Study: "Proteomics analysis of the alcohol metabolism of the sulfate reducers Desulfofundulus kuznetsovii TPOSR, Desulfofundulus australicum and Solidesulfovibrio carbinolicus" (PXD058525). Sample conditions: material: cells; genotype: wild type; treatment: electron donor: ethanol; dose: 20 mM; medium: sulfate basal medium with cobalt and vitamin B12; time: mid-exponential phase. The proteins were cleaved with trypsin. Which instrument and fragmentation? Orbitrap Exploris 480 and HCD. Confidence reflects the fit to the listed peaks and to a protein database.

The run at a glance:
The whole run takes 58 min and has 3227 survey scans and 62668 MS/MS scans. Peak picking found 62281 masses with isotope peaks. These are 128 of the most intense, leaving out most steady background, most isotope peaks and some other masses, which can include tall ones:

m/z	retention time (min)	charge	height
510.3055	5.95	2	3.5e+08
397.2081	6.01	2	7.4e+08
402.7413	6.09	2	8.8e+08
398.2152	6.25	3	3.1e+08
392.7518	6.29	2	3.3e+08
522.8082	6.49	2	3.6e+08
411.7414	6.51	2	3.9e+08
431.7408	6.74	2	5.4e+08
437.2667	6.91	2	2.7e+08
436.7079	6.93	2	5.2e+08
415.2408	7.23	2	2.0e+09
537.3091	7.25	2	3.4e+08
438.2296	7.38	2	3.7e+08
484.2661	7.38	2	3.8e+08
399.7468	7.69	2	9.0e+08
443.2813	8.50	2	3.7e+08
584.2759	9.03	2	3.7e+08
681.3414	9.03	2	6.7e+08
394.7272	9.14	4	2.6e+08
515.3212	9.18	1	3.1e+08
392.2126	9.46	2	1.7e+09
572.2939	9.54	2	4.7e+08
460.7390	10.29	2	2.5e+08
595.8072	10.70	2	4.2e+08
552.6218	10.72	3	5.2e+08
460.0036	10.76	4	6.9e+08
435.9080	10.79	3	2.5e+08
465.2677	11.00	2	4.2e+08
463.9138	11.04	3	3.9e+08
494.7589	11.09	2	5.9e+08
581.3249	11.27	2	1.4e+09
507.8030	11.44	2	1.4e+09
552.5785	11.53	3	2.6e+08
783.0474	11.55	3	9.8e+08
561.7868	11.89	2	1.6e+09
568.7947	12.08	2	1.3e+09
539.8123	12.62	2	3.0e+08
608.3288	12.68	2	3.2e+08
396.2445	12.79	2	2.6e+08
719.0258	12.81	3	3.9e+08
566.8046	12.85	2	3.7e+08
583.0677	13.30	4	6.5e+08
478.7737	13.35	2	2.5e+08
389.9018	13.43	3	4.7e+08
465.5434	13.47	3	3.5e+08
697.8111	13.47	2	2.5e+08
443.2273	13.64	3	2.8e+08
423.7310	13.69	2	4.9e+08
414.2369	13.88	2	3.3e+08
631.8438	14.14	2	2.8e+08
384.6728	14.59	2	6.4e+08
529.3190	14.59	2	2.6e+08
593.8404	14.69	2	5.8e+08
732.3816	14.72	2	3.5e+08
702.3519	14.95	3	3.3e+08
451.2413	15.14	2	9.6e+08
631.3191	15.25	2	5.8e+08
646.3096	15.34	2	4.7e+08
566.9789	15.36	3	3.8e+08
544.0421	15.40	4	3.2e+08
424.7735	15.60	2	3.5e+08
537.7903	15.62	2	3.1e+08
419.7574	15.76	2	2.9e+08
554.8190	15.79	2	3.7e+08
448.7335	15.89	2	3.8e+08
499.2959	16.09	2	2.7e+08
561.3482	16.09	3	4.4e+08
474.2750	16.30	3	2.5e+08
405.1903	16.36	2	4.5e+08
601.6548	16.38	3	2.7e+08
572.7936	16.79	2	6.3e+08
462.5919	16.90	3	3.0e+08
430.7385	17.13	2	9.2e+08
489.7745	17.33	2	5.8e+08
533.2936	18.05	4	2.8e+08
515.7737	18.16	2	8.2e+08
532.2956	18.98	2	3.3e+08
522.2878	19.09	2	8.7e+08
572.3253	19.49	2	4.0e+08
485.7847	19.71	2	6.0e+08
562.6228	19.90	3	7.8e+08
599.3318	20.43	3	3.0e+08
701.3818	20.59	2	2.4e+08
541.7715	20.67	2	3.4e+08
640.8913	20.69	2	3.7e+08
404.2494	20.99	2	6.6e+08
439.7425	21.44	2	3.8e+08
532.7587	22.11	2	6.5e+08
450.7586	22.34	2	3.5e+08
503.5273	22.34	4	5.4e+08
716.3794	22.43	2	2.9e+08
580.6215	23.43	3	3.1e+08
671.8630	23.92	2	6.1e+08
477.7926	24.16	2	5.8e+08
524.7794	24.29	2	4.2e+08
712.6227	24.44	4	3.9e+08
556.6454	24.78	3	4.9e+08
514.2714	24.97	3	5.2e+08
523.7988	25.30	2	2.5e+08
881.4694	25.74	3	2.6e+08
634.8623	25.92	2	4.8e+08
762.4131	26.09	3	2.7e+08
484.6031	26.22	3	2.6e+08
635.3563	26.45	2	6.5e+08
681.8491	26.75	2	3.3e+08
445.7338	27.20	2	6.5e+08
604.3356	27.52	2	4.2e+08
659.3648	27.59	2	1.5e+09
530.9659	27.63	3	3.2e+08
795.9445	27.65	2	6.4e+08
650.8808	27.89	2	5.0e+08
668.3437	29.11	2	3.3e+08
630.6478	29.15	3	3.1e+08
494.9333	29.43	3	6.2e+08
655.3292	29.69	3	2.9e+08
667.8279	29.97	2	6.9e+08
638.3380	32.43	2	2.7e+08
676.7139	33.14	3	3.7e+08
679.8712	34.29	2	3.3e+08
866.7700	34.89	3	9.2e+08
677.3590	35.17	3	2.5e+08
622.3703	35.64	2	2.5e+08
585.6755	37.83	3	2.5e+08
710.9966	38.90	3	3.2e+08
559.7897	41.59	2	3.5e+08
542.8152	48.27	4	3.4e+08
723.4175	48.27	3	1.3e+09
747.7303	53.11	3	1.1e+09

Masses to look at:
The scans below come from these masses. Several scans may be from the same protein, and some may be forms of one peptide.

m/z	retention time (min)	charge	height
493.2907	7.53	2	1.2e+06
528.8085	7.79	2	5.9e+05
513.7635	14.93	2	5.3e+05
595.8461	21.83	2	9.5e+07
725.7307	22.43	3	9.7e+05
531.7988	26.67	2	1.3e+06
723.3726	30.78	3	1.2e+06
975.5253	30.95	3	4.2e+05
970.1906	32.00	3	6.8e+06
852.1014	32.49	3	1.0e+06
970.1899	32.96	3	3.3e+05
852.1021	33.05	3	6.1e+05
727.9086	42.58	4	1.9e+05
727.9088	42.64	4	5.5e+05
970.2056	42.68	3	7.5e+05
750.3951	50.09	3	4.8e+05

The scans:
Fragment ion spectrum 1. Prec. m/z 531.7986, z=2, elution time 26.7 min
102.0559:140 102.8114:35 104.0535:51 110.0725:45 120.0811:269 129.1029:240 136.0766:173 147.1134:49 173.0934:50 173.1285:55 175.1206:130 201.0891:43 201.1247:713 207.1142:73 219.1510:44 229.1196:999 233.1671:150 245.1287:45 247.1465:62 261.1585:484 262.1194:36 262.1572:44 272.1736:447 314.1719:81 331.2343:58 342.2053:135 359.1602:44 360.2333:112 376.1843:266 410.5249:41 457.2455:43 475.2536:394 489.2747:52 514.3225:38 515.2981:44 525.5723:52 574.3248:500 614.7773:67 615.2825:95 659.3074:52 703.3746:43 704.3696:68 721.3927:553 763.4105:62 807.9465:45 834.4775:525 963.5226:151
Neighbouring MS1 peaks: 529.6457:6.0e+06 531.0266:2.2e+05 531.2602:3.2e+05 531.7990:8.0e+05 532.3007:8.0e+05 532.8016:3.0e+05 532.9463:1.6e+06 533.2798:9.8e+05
Sequences that fit: {"VELFVVDNK": "confident, 99%"}
Protein: Branched-chain amino acid ABC transporter substrate-binding protein (C3Y92_17500, A0A4P6HNV8, Solidesulfovibrio carbinolicus)
Annotated peaks: [(229.1196, "b2+"), (201.1247, "a2+"), (721.3927, "y6+"), (834.4775, "y7+"), (574.3248, "y5+"), (261.1585, "y2+"), (475.2536, "y4+"), (120.0811, "F immonium"), (376.1843, "y3+"), (129.1029, "y1-H2O+"), (963.5226, "y8+"), (102.0559, "E immonium"), (342.2053, "b3+"), (360.2333, "LFV internal"), (314.1719, "VVD internal"), (704.3696, "y6-NH3+"), (247.1465, "FV internal"), (489.2747, "b4+"), (147.1134, "y1+"), (219.1510, "FV-CO internal"), (359.1602, "y3-NH3+"), (703.3746, "y6-H2O+"), (457.2455, "y4-H2O+")]

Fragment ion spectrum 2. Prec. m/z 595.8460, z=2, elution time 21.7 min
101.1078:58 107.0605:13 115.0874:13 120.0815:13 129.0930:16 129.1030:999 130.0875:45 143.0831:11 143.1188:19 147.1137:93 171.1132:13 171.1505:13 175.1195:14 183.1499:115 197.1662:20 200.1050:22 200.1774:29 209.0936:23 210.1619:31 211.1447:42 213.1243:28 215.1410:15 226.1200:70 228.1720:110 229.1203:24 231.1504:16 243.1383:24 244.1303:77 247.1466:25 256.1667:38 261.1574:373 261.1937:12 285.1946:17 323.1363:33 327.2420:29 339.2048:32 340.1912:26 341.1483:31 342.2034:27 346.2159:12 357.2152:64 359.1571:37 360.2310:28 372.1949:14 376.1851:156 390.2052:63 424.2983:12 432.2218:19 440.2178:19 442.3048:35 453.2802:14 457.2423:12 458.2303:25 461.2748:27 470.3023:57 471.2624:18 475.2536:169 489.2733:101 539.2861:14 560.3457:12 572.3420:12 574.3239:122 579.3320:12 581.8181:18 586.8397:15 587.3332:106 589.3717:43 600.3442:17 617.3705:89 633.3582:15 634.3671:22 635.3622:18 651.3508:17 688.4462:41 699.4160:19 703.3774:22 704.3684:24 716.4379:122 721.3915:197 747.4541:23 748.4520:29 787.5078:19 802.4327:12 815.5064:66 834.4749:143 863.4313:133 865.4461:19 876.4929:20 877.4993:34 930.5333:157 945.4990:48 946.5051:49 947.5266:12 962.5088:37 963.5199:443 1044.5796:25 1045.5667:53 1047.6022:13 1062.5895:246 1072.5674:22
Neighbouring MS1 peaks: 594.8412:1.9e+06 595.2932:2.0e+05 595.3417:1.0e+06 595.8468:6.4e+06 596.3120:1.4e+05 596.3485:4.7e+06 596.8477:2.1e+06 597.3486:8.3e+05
Relative to scan 1, the neutral mass is about 128.09 Da heavier. The peaks in common include scan 1's y1+, y2+, y3+, y4+, y5+, y6+, y7+ and y8+. Shifted by that mass: that scan's b2+ to 357.2152 (b3+ here), b3+ to 470.3023 (b4+ here), b4+ to 617.3705 (b5+ here).
Sequences that fit: {"KVELFVVDNK": "confident, 99%"}
Protein: Branched-chain amino acid ABC transporter substrate-binding protein (C3Y92_17500, A0A4P6HNV8, Solidesulfovibrio carbinolicus)
Annotated peaks: [(129.1030, "y1-H2O+"), (963.5199, "y8+"), (261.1574, "y2+"), (1062.5895, "y9+"), (721.3915, "y6+"), (475.2536, "y4+"), (930.5333, "b8+"), (376.1851, "y3+"), (834.4749, "y7+"), (574.3239, "y5+"), (716.4379, "b6+"), (228.1720, "b2+"), (587.3332, "p-NH3++"), (489.2733, "VELF internal"), (147.1137, "y1+"), (617.3705, "b5+"), (244.1303, "y2-NH3+"), (815.5064, "b7+"), (357.2152, "b3+"), (390.2052, "ELF internal"), (101.1078, "a1+"), (470.3023, "b4+"), (1045.5667, "y9-NH3+"), (130.0875, "y1-NH3+"), (589.3717, "a5+"), (211.1447, "b2-NH3+"), (688.4462, "a6+"), (359.1571, "y3-NH3+"), (442.3048, "a4+"), (339.2048, "b3-H2O+"), (210.1619, "b2-H2O+"), (200.1774, "a2+"), (360.2310, "LFV internal"), (342.2034, "VEL internal"), (340.1912, "b3-NH3+"), (458.2303, "y4-NH3+"), (247.1466, "FV internal"), (1044.5796, "b9+"), (229.1203, "VE internal"), (704.3684, "y6-NH3+"), (703.3774, "y6-H2O+"), (699.4160, "b6-NH3+"), (787.5078, "a7+"), (600.3442, "b5-NH3+"), (586.8397, "p-H2O++"), (372.1949, "ELF-H2O internal"), (120.0815, "F immonium"), (457.2423, "y4-H2O+"), (346.2159, "FVV internal")]

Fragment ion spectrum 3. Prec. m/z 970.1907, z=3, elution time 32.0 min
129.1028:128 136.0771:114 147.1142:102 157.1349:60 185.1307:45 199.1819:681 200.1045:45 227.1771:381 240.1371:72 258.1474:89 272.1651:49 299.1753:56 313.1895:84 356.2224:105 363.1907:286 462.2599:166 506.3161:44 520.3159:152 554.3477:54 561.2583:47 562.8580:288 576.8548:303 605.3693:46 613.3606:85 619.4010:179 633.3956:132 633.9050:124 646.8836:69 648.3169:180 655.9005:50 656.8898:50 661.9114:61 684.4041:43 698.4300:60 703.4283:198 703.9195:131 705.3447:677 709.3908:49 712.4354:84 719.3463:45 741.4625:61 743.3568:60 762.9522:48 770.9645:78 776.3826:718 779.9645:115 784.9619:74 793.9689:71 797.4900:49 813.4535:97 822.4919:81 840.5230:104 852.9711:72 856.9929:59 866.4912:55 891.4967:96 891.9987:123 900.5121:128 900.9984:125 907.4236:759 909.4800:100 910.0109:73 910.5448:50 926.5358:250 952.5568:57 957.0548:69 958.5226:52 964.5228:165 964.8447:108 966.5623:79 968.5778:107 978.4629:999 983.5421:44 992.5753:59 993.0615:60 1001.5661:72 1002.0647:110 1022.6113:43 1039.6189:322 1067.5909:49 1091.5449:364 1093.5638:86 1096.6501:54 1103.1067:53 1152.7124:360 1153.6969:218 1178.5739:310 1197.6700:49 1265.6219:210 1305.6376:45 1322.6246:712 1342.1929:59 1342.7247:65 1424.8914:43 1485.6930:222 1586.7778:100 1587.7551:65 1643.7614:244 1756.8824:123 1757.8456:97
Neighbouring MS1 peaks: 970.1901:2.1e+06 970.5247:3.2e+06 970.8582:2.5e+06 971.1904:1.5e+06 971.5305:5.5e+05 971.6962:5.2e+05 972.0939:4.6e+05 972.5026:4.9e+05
Sequences that fit: {"LIEKEKVQAIIGTYGSSLAMAGGEVSEK": "confident, 99%"}
Protein: Branched-chain amino acid ABC transporter substrate-binding protein (C3Y92_17500, A0A4P6HNV8, Solidesulfovibrio carbinolicus)
Annotated peaks: [(978.4629, "y10+"), (907.4236, "y9+"), (776.3826, "y8+"), (1322.6246, "y14+"), (199.1819, "a2+"), (705.3447, "y7+"), (227.1771, "b2+"), (1091.5449, "y11+"), (1152.7124, "b10+"), (1039.6189, "b9+"), (1178.5739, "y12+"), (576.8548, "b10++"), (363.1907, "y3+"), (1643.7614, "y17+"), (1485.6930, "y15+"), (1265.6219, "y13+"), (703.4283, "b13-H2O++"), (648.3169, "y6+"), (462.2599, "y4+"), (964.5228, "p-NH3+++"), (520.3159, "b9++"), (633.3956, "b11++"), (703.9195, "b13-NH3++"), (129.1028, "y1-H2O+"), (900.5121, "b17-H2O++"), (900.9984, "b17-NH3++"), (1756.8824, "y18+"), (136.0771, "Y immonium"), (1002.0647, "b19++ M+1"), (968.5778, "b8+"), (356.2224, "b3+"), (840.5230, "b7+"), (147.1142, "y1+"), (1586.7778, "y16+"), (258.1474, "y2-H2O+"), (613.3606, "b5+"), (313.1895, "QAI internal"), (712.4354, "b13++"), (822.4919, "b15++"), (784.9619, "b14-H2O++"), (1001.5661, "b19++"), (793.9689, "b14++"), (957.0548, "b18-H2O++"), (661.9114, "b12++"), (741.4625, "b6+"), (157.1349, "AI-CO internal"), (743.3568, "y15++"), (993.0615, "b19-NH3++"), (856.9929, "b16-H2O++"), (992.5753, "b19-H2O++"), (299.1753, "VQA internal"), (185.1307, "AI internal"), (200.1045, "QA internal"), (1022.6113, "b9-NH3+")]

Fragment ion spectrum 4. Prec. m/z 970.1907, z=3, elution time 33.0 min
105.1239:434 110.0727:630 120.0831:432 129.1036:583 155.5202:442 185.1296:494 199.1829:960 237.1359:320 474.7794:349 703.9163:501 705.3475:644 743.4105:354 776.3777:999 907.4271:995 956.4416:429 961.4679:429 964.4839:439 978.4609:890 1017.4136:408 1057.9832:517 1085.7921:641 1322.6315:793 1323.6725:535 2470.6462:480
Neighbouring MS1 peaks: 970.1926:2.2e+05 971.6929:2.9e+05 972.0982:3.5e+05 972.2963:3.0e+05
Same precursor as scan 3. Shared peaks include scan 3's y7+, y8+, y9+, y10+ and y14+.
Sequences that fit: {"LIEKEKVQAIIGTYGSSLAMAGGEVSEK": "tentative, 60%"}
Protein: Branched-chain amino acid ABC transporter substrate-binding protein (C3Y92_17500, A0A4P6HNV8, Solidesulfovibrio carbinolicus), if the peptide is right
Annotated peaks: [(776.3777, "y8+"), (907.4271, "y9+"), (199.1829, "a2+"), (978.4609, "y10+"), (1322.6315, "y14+"), (705.3475, "y7+"), (129.1036, "y1-H2O+"), (703.9163, "b13-NH3++"), (185.1296, "AI internal")]

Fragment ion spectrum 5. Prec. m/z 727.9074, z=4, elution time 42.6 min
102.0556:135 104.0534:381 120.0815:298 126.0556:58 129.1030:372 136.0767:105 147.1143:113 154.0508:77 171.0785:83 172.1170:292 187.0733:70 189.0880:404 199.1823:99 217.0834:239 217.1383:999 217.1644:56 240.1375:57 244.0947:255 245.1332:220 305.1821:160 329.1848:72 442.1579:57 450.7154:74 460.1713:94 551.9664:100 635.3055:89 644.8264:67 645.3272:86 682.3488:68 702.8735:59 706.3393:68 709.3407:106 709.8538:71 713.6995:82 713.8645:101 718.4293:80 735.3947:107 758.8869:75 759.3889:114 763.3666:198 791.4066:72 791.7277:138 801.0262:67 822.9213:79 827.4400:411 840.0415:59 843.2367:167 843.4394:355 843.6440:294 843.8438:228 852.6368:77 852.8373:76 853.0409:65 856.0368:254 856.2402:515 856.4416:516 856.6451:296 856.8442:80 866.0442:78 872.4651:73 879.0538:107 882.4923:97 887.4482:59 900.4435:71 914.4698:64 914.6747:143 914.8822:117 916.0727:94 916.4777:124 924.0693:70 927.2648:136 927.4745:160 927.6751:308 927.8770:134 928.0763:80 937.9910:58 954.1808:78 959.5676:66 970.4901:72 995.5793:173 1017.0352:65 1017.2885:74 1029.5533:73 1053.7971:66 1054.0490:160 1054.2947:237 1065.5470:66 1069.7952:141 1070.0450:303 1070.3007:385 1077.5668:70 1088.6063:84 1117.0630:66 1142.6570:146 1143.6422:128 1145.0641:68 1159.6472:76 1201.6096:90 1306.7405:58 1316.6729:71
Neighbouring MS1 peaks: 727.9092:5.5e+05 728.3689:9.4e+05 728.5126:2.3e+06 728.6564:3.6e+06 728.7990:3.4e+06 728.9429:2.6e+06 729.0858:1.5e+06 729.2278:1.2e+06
Sequences that fit: {"IISEKPDVLFIPSYFAEGAIIMKQAK": "fairly confident, 90%"}
Protein: Branched-chain amino acid ABC transporter substrate-binding protein (C3Y92_17500, A0A4P6HNV8, Solidesulfovibrio carbinolicus)
Annotated peaks: [(827.4400, "y15++"), (104.0534, "M immonium"), (129.1030, "y1-H2O+"), (120.0815, "F immonium"), (995.5793, "b9+"), (1142.6570, "b10+"), (102.0556, "E immonium"), (1143.6422, "b21-H2O++"), (147.1143, "y1+"), (735.3947, "y13++"), (136.0767, "Y immonium"), (551.9664, "y15+++"), (199.1823, "a2+"), (882.4923, "b8+"), (1088.6063, "y10+"), (718.4293, "y6+"), (1159.6472, "y11+"), (329.1848, "y3-NH3+"), (959.5676, "y9+"), (1306.7405, "y12+")]

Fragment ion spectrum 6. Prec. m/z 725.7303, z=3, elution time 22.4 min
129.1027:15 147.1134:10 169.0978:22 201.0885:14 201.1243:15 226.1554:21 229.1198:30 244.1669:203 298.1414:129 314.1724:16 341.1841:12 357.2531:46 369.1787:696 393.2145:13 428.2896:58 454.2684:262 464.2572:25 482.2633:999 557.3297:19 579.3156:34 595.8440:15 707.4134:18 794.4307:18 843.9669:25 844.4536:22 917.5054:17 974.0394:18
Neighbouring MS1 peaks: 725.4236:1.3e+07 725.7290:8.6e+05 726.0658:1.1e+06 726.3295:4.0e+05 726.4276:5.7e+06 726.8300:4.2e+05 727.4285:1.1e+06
Sequences that fit: {"VELFVVDNKSDKVEAANAVK": "fairly confident, 90%"}
Protein: Branched-chain amino acid ABC transporter substrate-binding protein (C3Y92_17500, A0A4P6HNV8, Solidesulfovibrio carbinolicus)
Annotated peaks: [(229.1198, "b2+"), (843.9669, "y16++"), (794.4307, "y15++"), (974.0394, "y18++"), (917.5054, "y17++"), (129.1027, "y1-H2O+"), (201.1243, "a2+"), (147.1134, "y1+")]

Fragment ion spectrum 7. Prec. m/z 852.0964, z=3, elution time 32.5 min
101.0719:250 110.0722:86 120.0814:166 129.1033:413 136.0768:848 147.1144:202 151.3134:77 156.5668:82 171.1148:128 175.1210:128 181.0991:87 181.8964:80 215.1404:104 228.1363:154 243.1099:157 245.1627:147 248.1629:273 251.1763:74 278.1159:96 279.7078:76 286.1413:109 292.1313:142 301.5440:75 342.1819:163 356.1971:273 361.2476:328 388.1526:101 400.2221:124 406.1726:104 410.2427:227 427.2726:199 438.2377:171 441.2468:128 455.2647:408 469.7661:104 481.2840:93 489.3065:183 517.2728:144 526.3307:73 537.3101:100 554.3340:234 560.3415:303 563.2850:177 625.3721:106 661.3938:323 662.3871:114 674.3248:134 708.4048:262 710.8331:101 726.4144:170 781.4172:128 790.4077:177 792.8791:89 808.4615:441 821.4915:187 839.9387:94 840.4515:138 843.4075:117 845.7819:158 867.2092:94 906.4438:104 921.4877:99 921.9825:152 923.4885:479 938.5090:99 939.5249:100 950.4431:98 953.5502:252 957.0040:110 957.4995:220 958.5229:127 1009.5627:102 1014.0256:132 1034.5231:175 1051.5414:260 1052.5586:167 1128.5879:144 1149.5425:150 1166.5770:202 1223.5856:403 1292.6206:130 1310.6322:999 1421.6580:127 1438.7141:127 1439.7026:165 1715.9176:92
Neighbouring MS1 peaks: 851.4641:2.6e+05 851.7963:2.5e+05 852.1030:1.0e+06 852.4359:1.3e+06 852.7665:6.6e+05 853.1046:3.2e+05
Sequences that fit: {"LGGQVVATLNYQSGDQDFTAQLTK": "fairly confident, 90%"}
Protein: Branched-chain amino acid ABC transporter substrate-binding protein (C3Y92_17500, A0A4P6HNV8, Solidesulfovibrio carbinolicus)
Annotated peaks: [(1310.6322, "y12+"), (136.0768, "Y immonium"), (923.4885, "y8+"), (808.4615, "y7+"), (129.1033, "y1-H2O+"), (455.2647, "b5+"), (361.2476, "y3+"), (661.3938, "y6+"), (560.3415, "y5+"), (248.1629, "y2+"), (356.1971, "b4+"), (708.4048, "b8-H2O+"), (1051.5414, "y9+"), (953.5502, "b10+"), (101.0719, "Q immonium"), (554.3340, "b6+"), (147.1144, "y1+"), (1166.5770, "y10+"), (427.2726, "a5+"), (821.4915, "b9-H2O+"), (489.3065, "y4+"), (1034.5231, "y9-NH3+"), (438.2377, "b5-NH3+"), (726.4144, "b8+"), (120.0814, "F immonium"), (342.1819, "GGQV internal"), (243.1099, "GGQ internal"), (228.1363, "b3+"), (1149.5425, "y10-NH3+"), (517.2728, "y9-H2O++"), (292.1313, "YQ internal"), (1292.6206, "y12-H2O+"), (171.1148, "b2+"), (1421.6580, "y13-NH3+"), (400.2221, "ATLN internal"), (625.3721, "b7+"), (406.1726, "NYQ internal"), (215.1404, "TL internal"), (388.1526, "QSGD internal"), (537.3101, "b6-NH3+"), (278.1159, "NY internal")]

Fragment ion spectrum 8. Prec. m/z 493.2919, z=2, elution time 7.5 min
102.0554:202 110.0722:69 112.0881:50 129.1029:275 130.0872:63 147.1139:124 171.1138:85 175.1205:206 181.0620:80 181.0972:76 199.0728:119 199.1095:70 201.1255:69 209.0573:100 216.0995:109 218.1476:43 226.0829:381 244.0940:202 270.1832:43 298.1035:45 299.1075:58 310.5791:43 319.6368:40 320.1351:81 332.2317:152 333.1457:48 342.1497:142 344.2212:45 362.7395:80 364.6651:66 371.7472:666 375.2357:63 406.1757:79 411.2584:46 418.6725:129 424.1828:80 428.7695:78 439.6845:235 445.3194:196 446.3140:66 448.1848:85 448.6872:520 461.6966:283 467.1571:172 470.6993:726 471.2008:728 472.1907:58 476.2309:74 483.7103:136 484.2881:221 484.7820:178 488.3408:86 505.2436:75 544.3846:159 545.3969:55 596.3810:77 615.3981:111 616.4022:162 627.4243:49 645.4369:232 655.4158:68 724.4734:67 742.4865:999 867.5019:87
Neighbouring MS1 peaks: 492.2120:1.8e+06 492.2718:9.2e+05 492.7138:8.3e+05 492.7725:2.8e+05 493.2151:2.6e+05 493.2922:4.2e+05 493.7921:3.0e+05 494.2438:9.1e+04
Sequences that fit: {"ENPTVLGKK": "confident, 99%"}
Protein: Branched-chain amino acid ABC transporter substrate-binding protein (C3Y92_17500, A0A4P6HNV8, Solidesulfovibrio carbinolicus)
Annotated peaks: [(742.4865, "y7+"), (371.7472, "y7++"), (226.0829, "b2-H2O+"), (129.1029, "y1-H2O+"), (645.4369, "y6+"), (484.2881, "p-H2O++"), (102.0554, "a1+"), (244.0940, "b2+"), (445.3194, "y4+"), (484.7820, "p-NH3++"), (544.3846, "y5+"), (332.2317, "y3+"), (147.1139, "y1+"), (216.0995, "a2+"), (171.1138, "LG internal"), (424.1828, "b4-H2O+"), (362.7395, "y7-H2O++"), (428.7695, "y8++"), (596.3810, "PTVLGK internal"), (181.0972, "PT-H2O internal"), (199.1095, "PT internal"), (201.1255, "TV internal"), (724.4734, "y7-H2O+"), (130.0872, "y1-NH3+"), (627.4243, "y6-H2O+"), (270.1832, "VLG internal")]

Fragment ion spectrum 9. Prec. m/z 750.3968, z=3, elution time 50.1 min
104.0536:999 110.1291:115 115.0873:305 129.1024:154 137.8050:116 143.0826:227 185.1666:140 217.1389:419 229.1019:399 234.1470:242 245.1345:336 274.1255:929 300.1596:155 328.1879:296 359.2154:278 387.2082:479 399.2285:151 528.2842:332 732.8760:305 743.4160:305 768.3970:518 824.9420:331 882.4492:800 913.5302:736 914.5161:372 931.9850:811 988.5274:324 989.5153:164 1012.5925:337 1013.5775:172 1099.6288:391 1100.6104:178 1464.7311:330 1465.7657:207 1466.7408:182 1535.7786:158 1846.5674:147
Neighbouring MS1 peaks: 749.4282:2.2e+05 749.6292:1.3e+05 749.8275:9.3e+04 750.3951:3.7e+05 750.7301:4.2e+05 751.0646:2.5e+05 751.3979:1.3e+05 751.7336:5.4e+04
Sequences that fit: {"AAMLVDLASDYSVGLSKFFSK": "confident, 99%"}
Protein: Branched-chain amino acid ABC transporter substrate-binding protein (C3Y92_17500, A0A4P6HNV8, Solidesulfovibrio carbinolicus)
Annotated peaks: [(104.0536, "M immonium"), (274.1255, "b3+"), (931.9850, "y17++"), (882.4492, "y16++"), (913.5302, "y8+"), (768.3970, "y14++"), (387.2082, "b4+"), (217.1389, "ML-CO internal"), (1099.6288, "y10+"), (1012.5925, "y9+"), (245.1345, "ML internal"), (528.2842, "y4+"), (824.9420, "y15++"), (1464.7311, "y13+"), (988.5274, "y18++"), (732.8760, "y13++"), (743.4160, "y6+"), (115.0873, "a2+"), (328.1879, "LVD internal"), (359.2154, "a4+"), (234.1470, "y2+"), (143.0826, "b2+"), (1535.7786, "y14+"), (300.1596, "DLA internal"), (129.1024, "y1-H2O+"), (399.2285, "VDLA internal")]

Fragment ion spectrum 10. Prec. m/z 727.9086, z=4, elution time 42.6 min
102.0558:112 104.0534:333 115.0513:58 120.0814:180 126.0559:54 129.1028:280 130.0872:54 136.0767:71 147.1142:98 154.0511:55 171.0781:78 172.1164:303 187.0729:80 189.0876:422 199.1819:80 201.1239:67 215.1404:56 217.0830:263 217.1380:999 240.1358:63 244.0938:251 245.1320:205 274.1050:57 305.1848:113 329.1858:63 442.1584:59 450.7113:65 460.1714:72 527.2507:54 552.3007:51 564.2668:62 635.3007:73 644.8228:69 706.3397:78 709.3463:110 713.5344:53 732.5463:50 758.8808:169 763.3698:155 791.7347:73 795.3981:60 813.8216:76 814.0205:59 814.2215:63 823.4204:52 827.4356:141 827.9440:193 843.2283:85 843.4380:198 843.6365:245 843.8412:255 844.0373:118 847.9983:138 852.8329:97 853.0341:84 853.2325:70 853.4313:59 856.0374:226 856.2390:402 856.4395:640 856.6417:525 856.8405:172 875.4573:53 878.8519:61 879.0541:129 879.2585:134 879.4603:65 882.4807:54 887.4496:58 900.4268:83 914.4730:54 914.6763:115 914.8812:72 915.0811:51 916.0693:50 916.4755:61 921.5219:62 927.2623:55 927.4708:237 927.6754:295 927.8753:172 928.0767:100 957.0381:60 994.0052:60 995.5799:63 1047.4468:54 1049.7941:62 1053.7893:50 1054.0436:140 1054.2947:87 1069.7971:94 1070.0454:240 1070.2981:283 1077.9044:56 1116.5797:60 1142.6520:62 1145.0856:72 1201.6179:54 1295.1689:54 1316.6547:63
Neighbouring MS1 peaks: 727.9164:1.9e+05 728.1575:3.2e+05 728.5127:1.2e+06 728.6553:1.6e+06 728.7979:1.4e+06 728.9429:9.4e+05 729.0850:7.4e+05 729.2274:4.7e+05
Same precursor as scan 5 and at about the same time. Shared peaks include that scan's b8+, b9+, b10+, y1+ and y15++.
Sequences that fit: {"IISEKPDVLFIPSYFAEGAIIMKQAK": "tentative, 60%"}
Protein: Branched-chain amino acid ABC transporter substrate-binding protein (C3Y92_17500, A0A4P6HNV8, Solidesulfovibrio carbinolicus), if the peptide is right
Annotated peaks: [(104.0534, "M immonium"), (129.1028, "y1-H2O+"), (827.9440, "y15++ M+1"), (120.0814, "F immonium"), (827.4356, "y15++"), (102.0558, "E immonium"), (147.1142, "y1+"), (199.1819, "a2+"), (136.0767, "Y immonium"), (201.1239, "y2-NH3+"), (995.5799, "b9+"), (329.1858, "y3-NH3+"), (1142.6520, "b10+"), (882.4807, "b8+"), (130.0872, "y1-NH3+"), (875.4573, "y16-NH3++")]

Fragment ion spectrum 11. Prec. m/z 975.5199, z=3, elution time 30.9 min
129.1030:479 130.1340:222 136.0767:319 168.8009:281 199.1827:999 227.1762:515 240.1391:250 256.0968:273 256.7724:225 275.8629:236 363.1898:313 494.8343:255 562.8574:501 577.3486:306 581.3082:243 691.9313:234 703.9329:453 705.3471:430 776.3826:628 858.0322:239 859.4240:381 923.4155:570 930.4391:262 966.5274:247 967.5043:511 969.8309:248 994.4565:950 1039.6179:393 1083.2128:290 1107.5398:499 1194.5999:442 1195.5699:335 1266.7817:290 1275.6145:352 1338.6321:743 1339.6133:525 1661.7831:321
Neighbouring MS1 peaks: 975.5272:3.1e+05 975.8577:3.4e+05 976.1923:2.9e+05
Relative to scan 3, the neutral mass is about 15.99 Da heavier. The peaks in common include scan 3's b2+, b9+, y3+, y7+ and y8+. Moved by the same mass: scan 3's y9+ to 923.4155, y10+ to 994.4565, y11+ to 1107.5398, y14+ to 1338.6321.
Sequences that fit: {"LIEKEKVQAIIGTYGSSLAM(ox)AGGEVSEK": "fairly confident, 90%"}
Protein: Branched-chain amino acid ABC transporter substrate-binding protein (C3Y92_17500, A0A4P6HNV8, Solidesulfovibrio carbinolicus)
Annotated peaks: [(199.1827, "a2+"), (994.4565, "y10+"), (1338.6321, "y14+"), (776.3826, "y8+"), (923.4155, "y9+"), (227.1762, "b2+"), (1107.5398, "y11+"), (129.1030, "y1-H2O+"), (705.3471, "y7+"), (1039.6179, "b9+"), (859.4240, "y9-CH4SO+"), (136.0767, "Y immonium"), (363.1898, "y3+")]

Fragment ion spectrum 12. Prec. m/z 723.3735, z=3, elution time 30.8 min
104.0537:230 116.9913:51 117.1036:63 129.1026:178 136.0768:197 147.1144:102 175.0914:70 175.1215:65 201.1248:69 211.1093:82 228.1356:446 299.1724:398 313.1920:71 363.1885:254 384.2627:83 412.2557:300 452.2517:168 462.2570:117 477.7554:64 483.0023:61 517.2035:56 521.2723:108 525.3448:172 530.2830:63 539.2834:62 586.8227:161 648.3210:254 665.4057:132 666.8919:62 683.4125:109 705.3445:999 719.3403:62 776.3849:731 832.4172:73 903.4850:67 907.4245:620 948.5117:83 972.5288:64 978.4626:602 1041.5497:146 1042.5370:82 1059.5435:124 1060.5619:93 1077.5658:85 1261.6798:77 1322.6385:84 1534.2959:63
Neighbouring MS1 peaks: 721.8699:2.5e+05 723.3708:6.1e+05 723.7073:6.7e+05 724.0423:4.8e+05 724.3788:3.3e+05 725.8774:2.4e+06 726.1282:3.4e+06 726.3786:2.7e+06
Relative to scan 3, the neutral mass is about 740.45 Da lighter. Shared peaks include that scan's y3+, y4+, y6+, y7+, y8+, y9+, y10+ and y14+. Shifted by that mass: that scan's b9+ to 299.1724 (b3+ here), b10+ to 412.2557 (b4+ here).
Sequences that fit: {"VQAIIGTYGSSLAMAGGEVSEK": "confident, 99%"}
Protein: Branched-chain amino acid ABC transporter substrate-binding protein (C3Y92_17500, A0A4P6HNV8, Solidesulfovibrio carbinolicus)
Annotated peaks: [(705.3445, "y7+"), (776.3849, "y8+"), (907.4245, "y9+"), (978.4626, "y10+"), (228.1356, "b2+"), (299.1724, "b3+"), (412.2557, "b4+"), (363.1885, "y3+"), (648.3210, "y6+"), (104.0537, "M immonium"), (136.0768, "Y immonium"), (129.1026, "y1-H2O+"), (525.3448, "b5+"), (665.4057, "b7-H2O+"), (1059.5435, "b11-H2O+"), (462.2570, "y4+"), (683.4125, "b7+"), (147.1144, "y1+"), (1077.5658, "b11+"), (1322.6385, "y14+"), (384.2627, "a4+"), (211.1093, "b2-NH3+"), (1261.6798, "b13+"), (201.1248, "SL internal"), (903.4850, "b9+"), (972.5288, "b10-H2O+")]

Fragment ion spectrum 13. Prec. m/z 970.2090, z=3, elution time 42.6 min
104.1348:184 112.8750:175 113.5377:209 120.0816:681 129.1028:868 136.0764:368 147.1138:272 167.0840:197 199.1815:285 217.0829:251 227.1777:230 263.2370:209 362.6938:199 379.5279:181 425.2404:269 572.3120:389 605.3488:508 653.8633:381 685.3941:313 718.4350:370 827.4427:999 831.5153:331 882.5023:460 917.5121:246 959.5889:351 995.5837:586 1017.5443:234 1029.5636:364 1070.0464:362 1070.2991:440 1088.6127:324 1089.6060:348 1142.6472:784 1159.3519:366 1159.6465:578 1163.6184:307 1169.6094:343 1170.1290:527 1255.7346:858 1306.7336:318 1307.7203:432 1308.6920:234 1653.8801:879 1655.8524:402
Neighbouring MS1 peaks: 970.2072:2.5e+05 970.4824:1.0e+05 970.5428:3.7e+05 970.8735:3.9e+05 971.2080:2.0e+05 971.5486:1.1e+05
The same neutral mass as scan 5, in a different charge state and at about the same time. Shared peaks include that scan's b10+, y1+, y6+, y9+, y10+, y11+, y12+ and y15++.
Sequences that fit: {"IISEKPDVLFIPSYFAEGAIIMKQAK": "confident, 99%"}
Protein: Branched-chain amino acid ABC transporter substrate-binding protein (C3Y92_17500, A0A4P6HNV8, Solidesulfovibrio carbinolicus)
Annotated peaks: [(827.4427, "y15++"), (1653.8801, "y15+"), (129.1028, "y1-H2O+"), (1255.7346, "b11+"), (1142.6472, "b10+"), (120.0816, "F immonium"), (995.5837, "b9+"), (1159.6465, "y11+"), (605.3488, "y5+"), (882.5023, "b8+"), (572.3120, "PDVLF internal"), (653.8633, "y12++"), (718.4350, "y6+"), (136.0764, "Y immonium"), (959.5889, "y9+"), (831.5153, "y7+"), (1088.6127, "y10+"), (1306.7336, "y12+"), (685.3941, "PDVLFI internal"), (199.1815, "a2+"), (147.1138, "y1+"), (425.2404, "b4-H2O+"), (217.0829, "SE internal"), (227.1777, "b2+")]

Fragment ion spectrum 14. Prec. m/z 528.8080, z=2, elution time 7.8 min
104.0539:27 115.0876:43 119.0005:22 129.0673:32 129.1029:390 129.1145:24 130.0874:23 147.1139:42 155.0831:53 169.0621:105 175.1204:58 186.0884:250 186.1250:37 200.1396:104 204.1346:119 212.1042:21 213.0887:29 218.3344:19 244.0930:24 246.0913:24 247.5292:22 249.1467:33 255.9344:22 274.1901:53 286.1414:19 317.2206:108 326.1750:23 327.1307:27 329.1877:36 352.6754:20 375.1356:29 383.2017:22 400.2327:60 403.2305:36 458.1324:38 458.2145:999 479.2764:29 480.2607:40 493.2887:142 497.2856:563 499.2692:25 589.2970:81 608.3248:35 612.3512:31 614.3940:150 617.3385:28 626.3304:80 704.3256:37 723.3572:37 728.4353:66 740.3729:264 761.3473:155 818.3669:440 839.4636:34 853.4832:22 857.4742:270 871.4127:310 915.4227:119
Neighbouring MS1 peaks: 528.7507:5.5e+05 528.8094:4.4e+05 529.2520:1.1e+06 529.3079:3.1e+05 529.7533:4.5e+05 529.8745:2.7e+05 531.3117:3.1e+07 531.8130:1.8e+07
Sequences that fit: {"AKENPTVLGK": "confident, 99%"}
Protein: Branched-chain amino acid ABC transporter substrate-binding protein (C3Y92_17500, A0A4P6HNV8, Solidesulfovibrio carbinolicus)
Annotated peaks: [(129.1029, "y1-H2O+"), (857.4742, "y8+"), (614.3940, "y6+"), (493.2887, "y9++"), (204.1346, "y2+"), (317.2206, "y3+"), (200.1396, "b2+"), (728.4353, "y7+"), (147.1139, "y1+"), (186.1250, "y2-H2O+"), (723.3572, "b7-NH3+"), (329.1877, "b3+"), (839.4636, "y8-H2O+"), (130.0874, "y1-NH3+"), (853.4832, "b8+")]

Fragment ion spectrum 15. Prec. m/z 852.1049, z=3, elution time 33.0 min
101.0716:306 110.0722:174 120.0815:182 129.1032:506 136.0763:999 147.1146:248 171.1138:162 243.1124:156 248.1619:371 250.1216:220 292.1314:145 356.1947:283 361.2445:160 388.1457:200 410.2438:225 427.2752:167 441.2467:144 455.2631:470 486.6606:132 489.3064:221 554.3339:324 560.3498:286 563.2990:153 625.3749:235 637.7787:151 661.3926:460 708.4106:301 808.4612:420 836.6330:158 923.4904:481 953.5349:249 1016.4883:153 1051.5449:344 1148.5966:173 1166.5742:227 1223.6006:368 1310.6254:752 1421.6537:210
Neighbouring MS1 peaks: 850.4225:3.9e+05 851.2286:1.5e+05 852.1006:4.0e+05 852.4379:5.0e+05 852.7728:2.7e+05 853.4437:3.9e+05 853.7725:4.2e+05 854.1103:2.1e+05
The same precursor as scan 7. Shared peaks include that scan's y4+, y5+, y6+, y7+, y8+, y9+, y10+ and y12+.
Sequences that fit: {"LGGQVVATLNYQSGDQDFTAQLTK": "confident, 99%"}
Protein: Branched-chain amino acid ABC transporter substrate-binding protein (C3Y92_17500, A0A4P6HNV8, Solidesulfovibrio carbinolicus)
Annotated peaks: [(136.0763, "Y immonium"), (1310.6254, "y12+"), (129.1032, "y1-H2O+"), (923.4904, "y8+"), (455.2631, "b5+"), (661.3926, "y6+"), (808.4612, "y7+"), (248.1619, "y2+"), (1223.6006, "y11+"), (1051.5449, "y9+"), (554.3339, "b6+"), (101.0716, "Q immonium"), (708.4106, "b8-H2O+"), (560.3498, "y5+"), (356.1947, "b4+"), (147.1146, "y1+"), (625.3749, "b7+"), (1166.5742, "y10+"), (489.3064, "y4+"), (1421.6537, "y13-NH3+"), (388.1457, "QSGD internal"), (120.0815, "F immonium"), (171.1138, "b2+"), (361.2445, "y3+"), (243.1124, "GGQ internal"), (292.1314, "YQ internal")]

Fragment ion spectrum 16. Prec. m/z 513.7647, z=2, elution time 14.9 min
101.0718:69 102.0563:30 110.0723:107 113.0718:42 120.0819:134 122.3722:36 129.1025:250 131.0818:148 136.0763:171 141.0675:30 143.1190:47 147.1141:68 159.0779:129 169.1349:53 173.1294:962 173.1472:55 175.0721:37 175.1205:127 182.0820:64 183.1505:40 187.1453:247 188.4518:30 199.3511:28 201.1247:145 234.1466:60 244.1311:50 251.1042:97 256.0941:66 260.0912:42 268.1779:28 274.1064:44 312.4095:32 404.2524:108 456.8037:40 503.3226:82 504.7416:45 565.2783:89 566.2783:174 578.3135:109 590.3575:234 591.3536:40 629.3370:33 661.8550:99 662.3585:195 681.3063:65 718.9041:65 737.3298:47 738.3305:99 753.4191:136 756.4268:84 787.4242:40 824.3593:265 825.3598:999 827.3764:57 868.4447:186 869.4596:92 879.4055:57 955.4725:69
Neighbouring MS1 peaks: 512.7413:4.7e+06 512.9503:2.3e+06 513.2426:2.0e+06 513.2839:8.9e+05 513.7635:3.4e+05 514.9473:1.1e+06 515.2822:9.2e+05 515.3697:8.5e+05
Sequences that fit: {"ASDYSVGLSK": "confident, 99%"}
Protein: Branched-chain amino acid ABC transporter substrate-binding protein (C3Y92_17500, A0A4P6HNV8, Solidesulfovibrio carbinolicus)
Annotated peaks: [(129.1025, "y1-H2O+"), (590.3575, "y6+"), (868.4447, "y8+"), (136.0763, "Y immonium"), (131.0818, "a2+"), (753.4191, "y7+"), (159.0779, "b2+"), (404.2524, "y4+"), (503.3226, "y5+"), (955.4725, "y9+"), (147.1141, "y1+"), (256.0941, "b3-H2O+"), (234.1466, "y2+"), (244.1311, "SVG internal"), (274.1064, "b3+"), (141.0675, "b2-H2O+")]

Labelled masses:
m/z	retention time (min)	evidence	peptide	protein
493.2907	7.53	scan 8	ENPTVLGKK	Branched-chain amino acid ABC transporter substrate-binding protein (A0A4P6HNV8)
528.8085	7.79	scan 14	AKENPTVLGK	Branched-chain amino acid ABC transporter substrate-binding protein (A0A4P6HNV8)
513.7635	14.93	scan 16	ASDYSVGLSK	Branched-chain amino acid ABC transporter substrate-binding protein (A0A4P6HNV8)
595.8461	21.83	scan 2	KVELFVVDNK	Branched-chain amino acid ABC transporter substrate-binding protein (A0A4P6HNV8)
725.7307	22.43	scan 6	VELFVVDNKSDKVEAANAVK	Branched-chain amino acid ABC transporter substrate-binding protein (A0A4P6HNV8)
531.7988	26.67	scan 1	VELFVVDNK	Branched-chain amino acid ABC transporter substrate-binding protein (A0A4P6HNV8)
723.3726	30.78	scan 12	VQAIIGTYGSSLAMAGGEVSEK	Branched-chain amino acid ABC transporter substrate-binding protein (A0A4P6HNV8)
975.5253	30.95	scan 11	LIEKEKVQAIIGTYGSSLAM(ox)AGGEVSEK	Branched-chain amino acid ABC transporter substrate-binding protein (A0A4P6HNV8)
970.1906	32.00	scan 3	LIEKEKVQAIIGTYGSSLAMAGGEVSEK	Branched-chain amino acid ABC transporter substrate-binding protein (A0A4P6HNV8)
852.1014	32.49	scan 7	LGGQVVATLNYQSGDQDFTAQLTK	Branched-chain amino acid ABC transporter substrate-binding protein (A0A4P6HNV8)
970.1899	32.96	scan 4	LIEKEKVQAIIGTYGSSLAMAGGEVSEK (uncertain)	Branched-chain amino acid ABC transporter substrate-binding protein (A0A4P6HNV8), if the peptide is right
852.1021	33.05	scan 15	LGGQVVATLNYQSGDQDFTAQLTK	Branched-chain amino acid ABC transporter substrate-binding protein (A0A4P6HNV8)
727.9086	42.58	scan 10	IISEKPDVLFIPSYFAEGAIIMKQAK (uncertain)	Branched-chain amino acid ABC transporter substrate-binding protein (A0A4P6HNV8), if the peptide is right
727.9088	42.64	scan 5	IISEKPDVLFIPSYFAEGAIIMKQAK	Branched-chain amino acid ABC transporter substrate-binding protein (A0A4P6HNV8)
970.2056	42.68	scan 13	IISEKPDVLFIPSYFAEGAIIMKQAK	Branched-chain amino acid ABC transporter substrate-binding protein (A0A4P6HNV8)
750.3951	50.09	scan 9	AAMLVDLASDYSVGLSKFFSK	Branched-chain amino acid ABC transporter substrate-binding protein (A0A4P6HNV8)

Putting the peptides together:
- Scans 1, 2, 3, 5, 6, 7, 8, 9, 11, 12, 13, 14, 15 and 16: 11 peptides of Branched-chain amino acid ABC transporter substrate-binding protein (C3Y92_17500, A0A4P6HNV8, Solidesulfovibrio carbinolicus). These scans cover residues 53-83, 85-112, 161-181 and 186-235 of its 377 residues. Scans 4 and 10 may belong here too.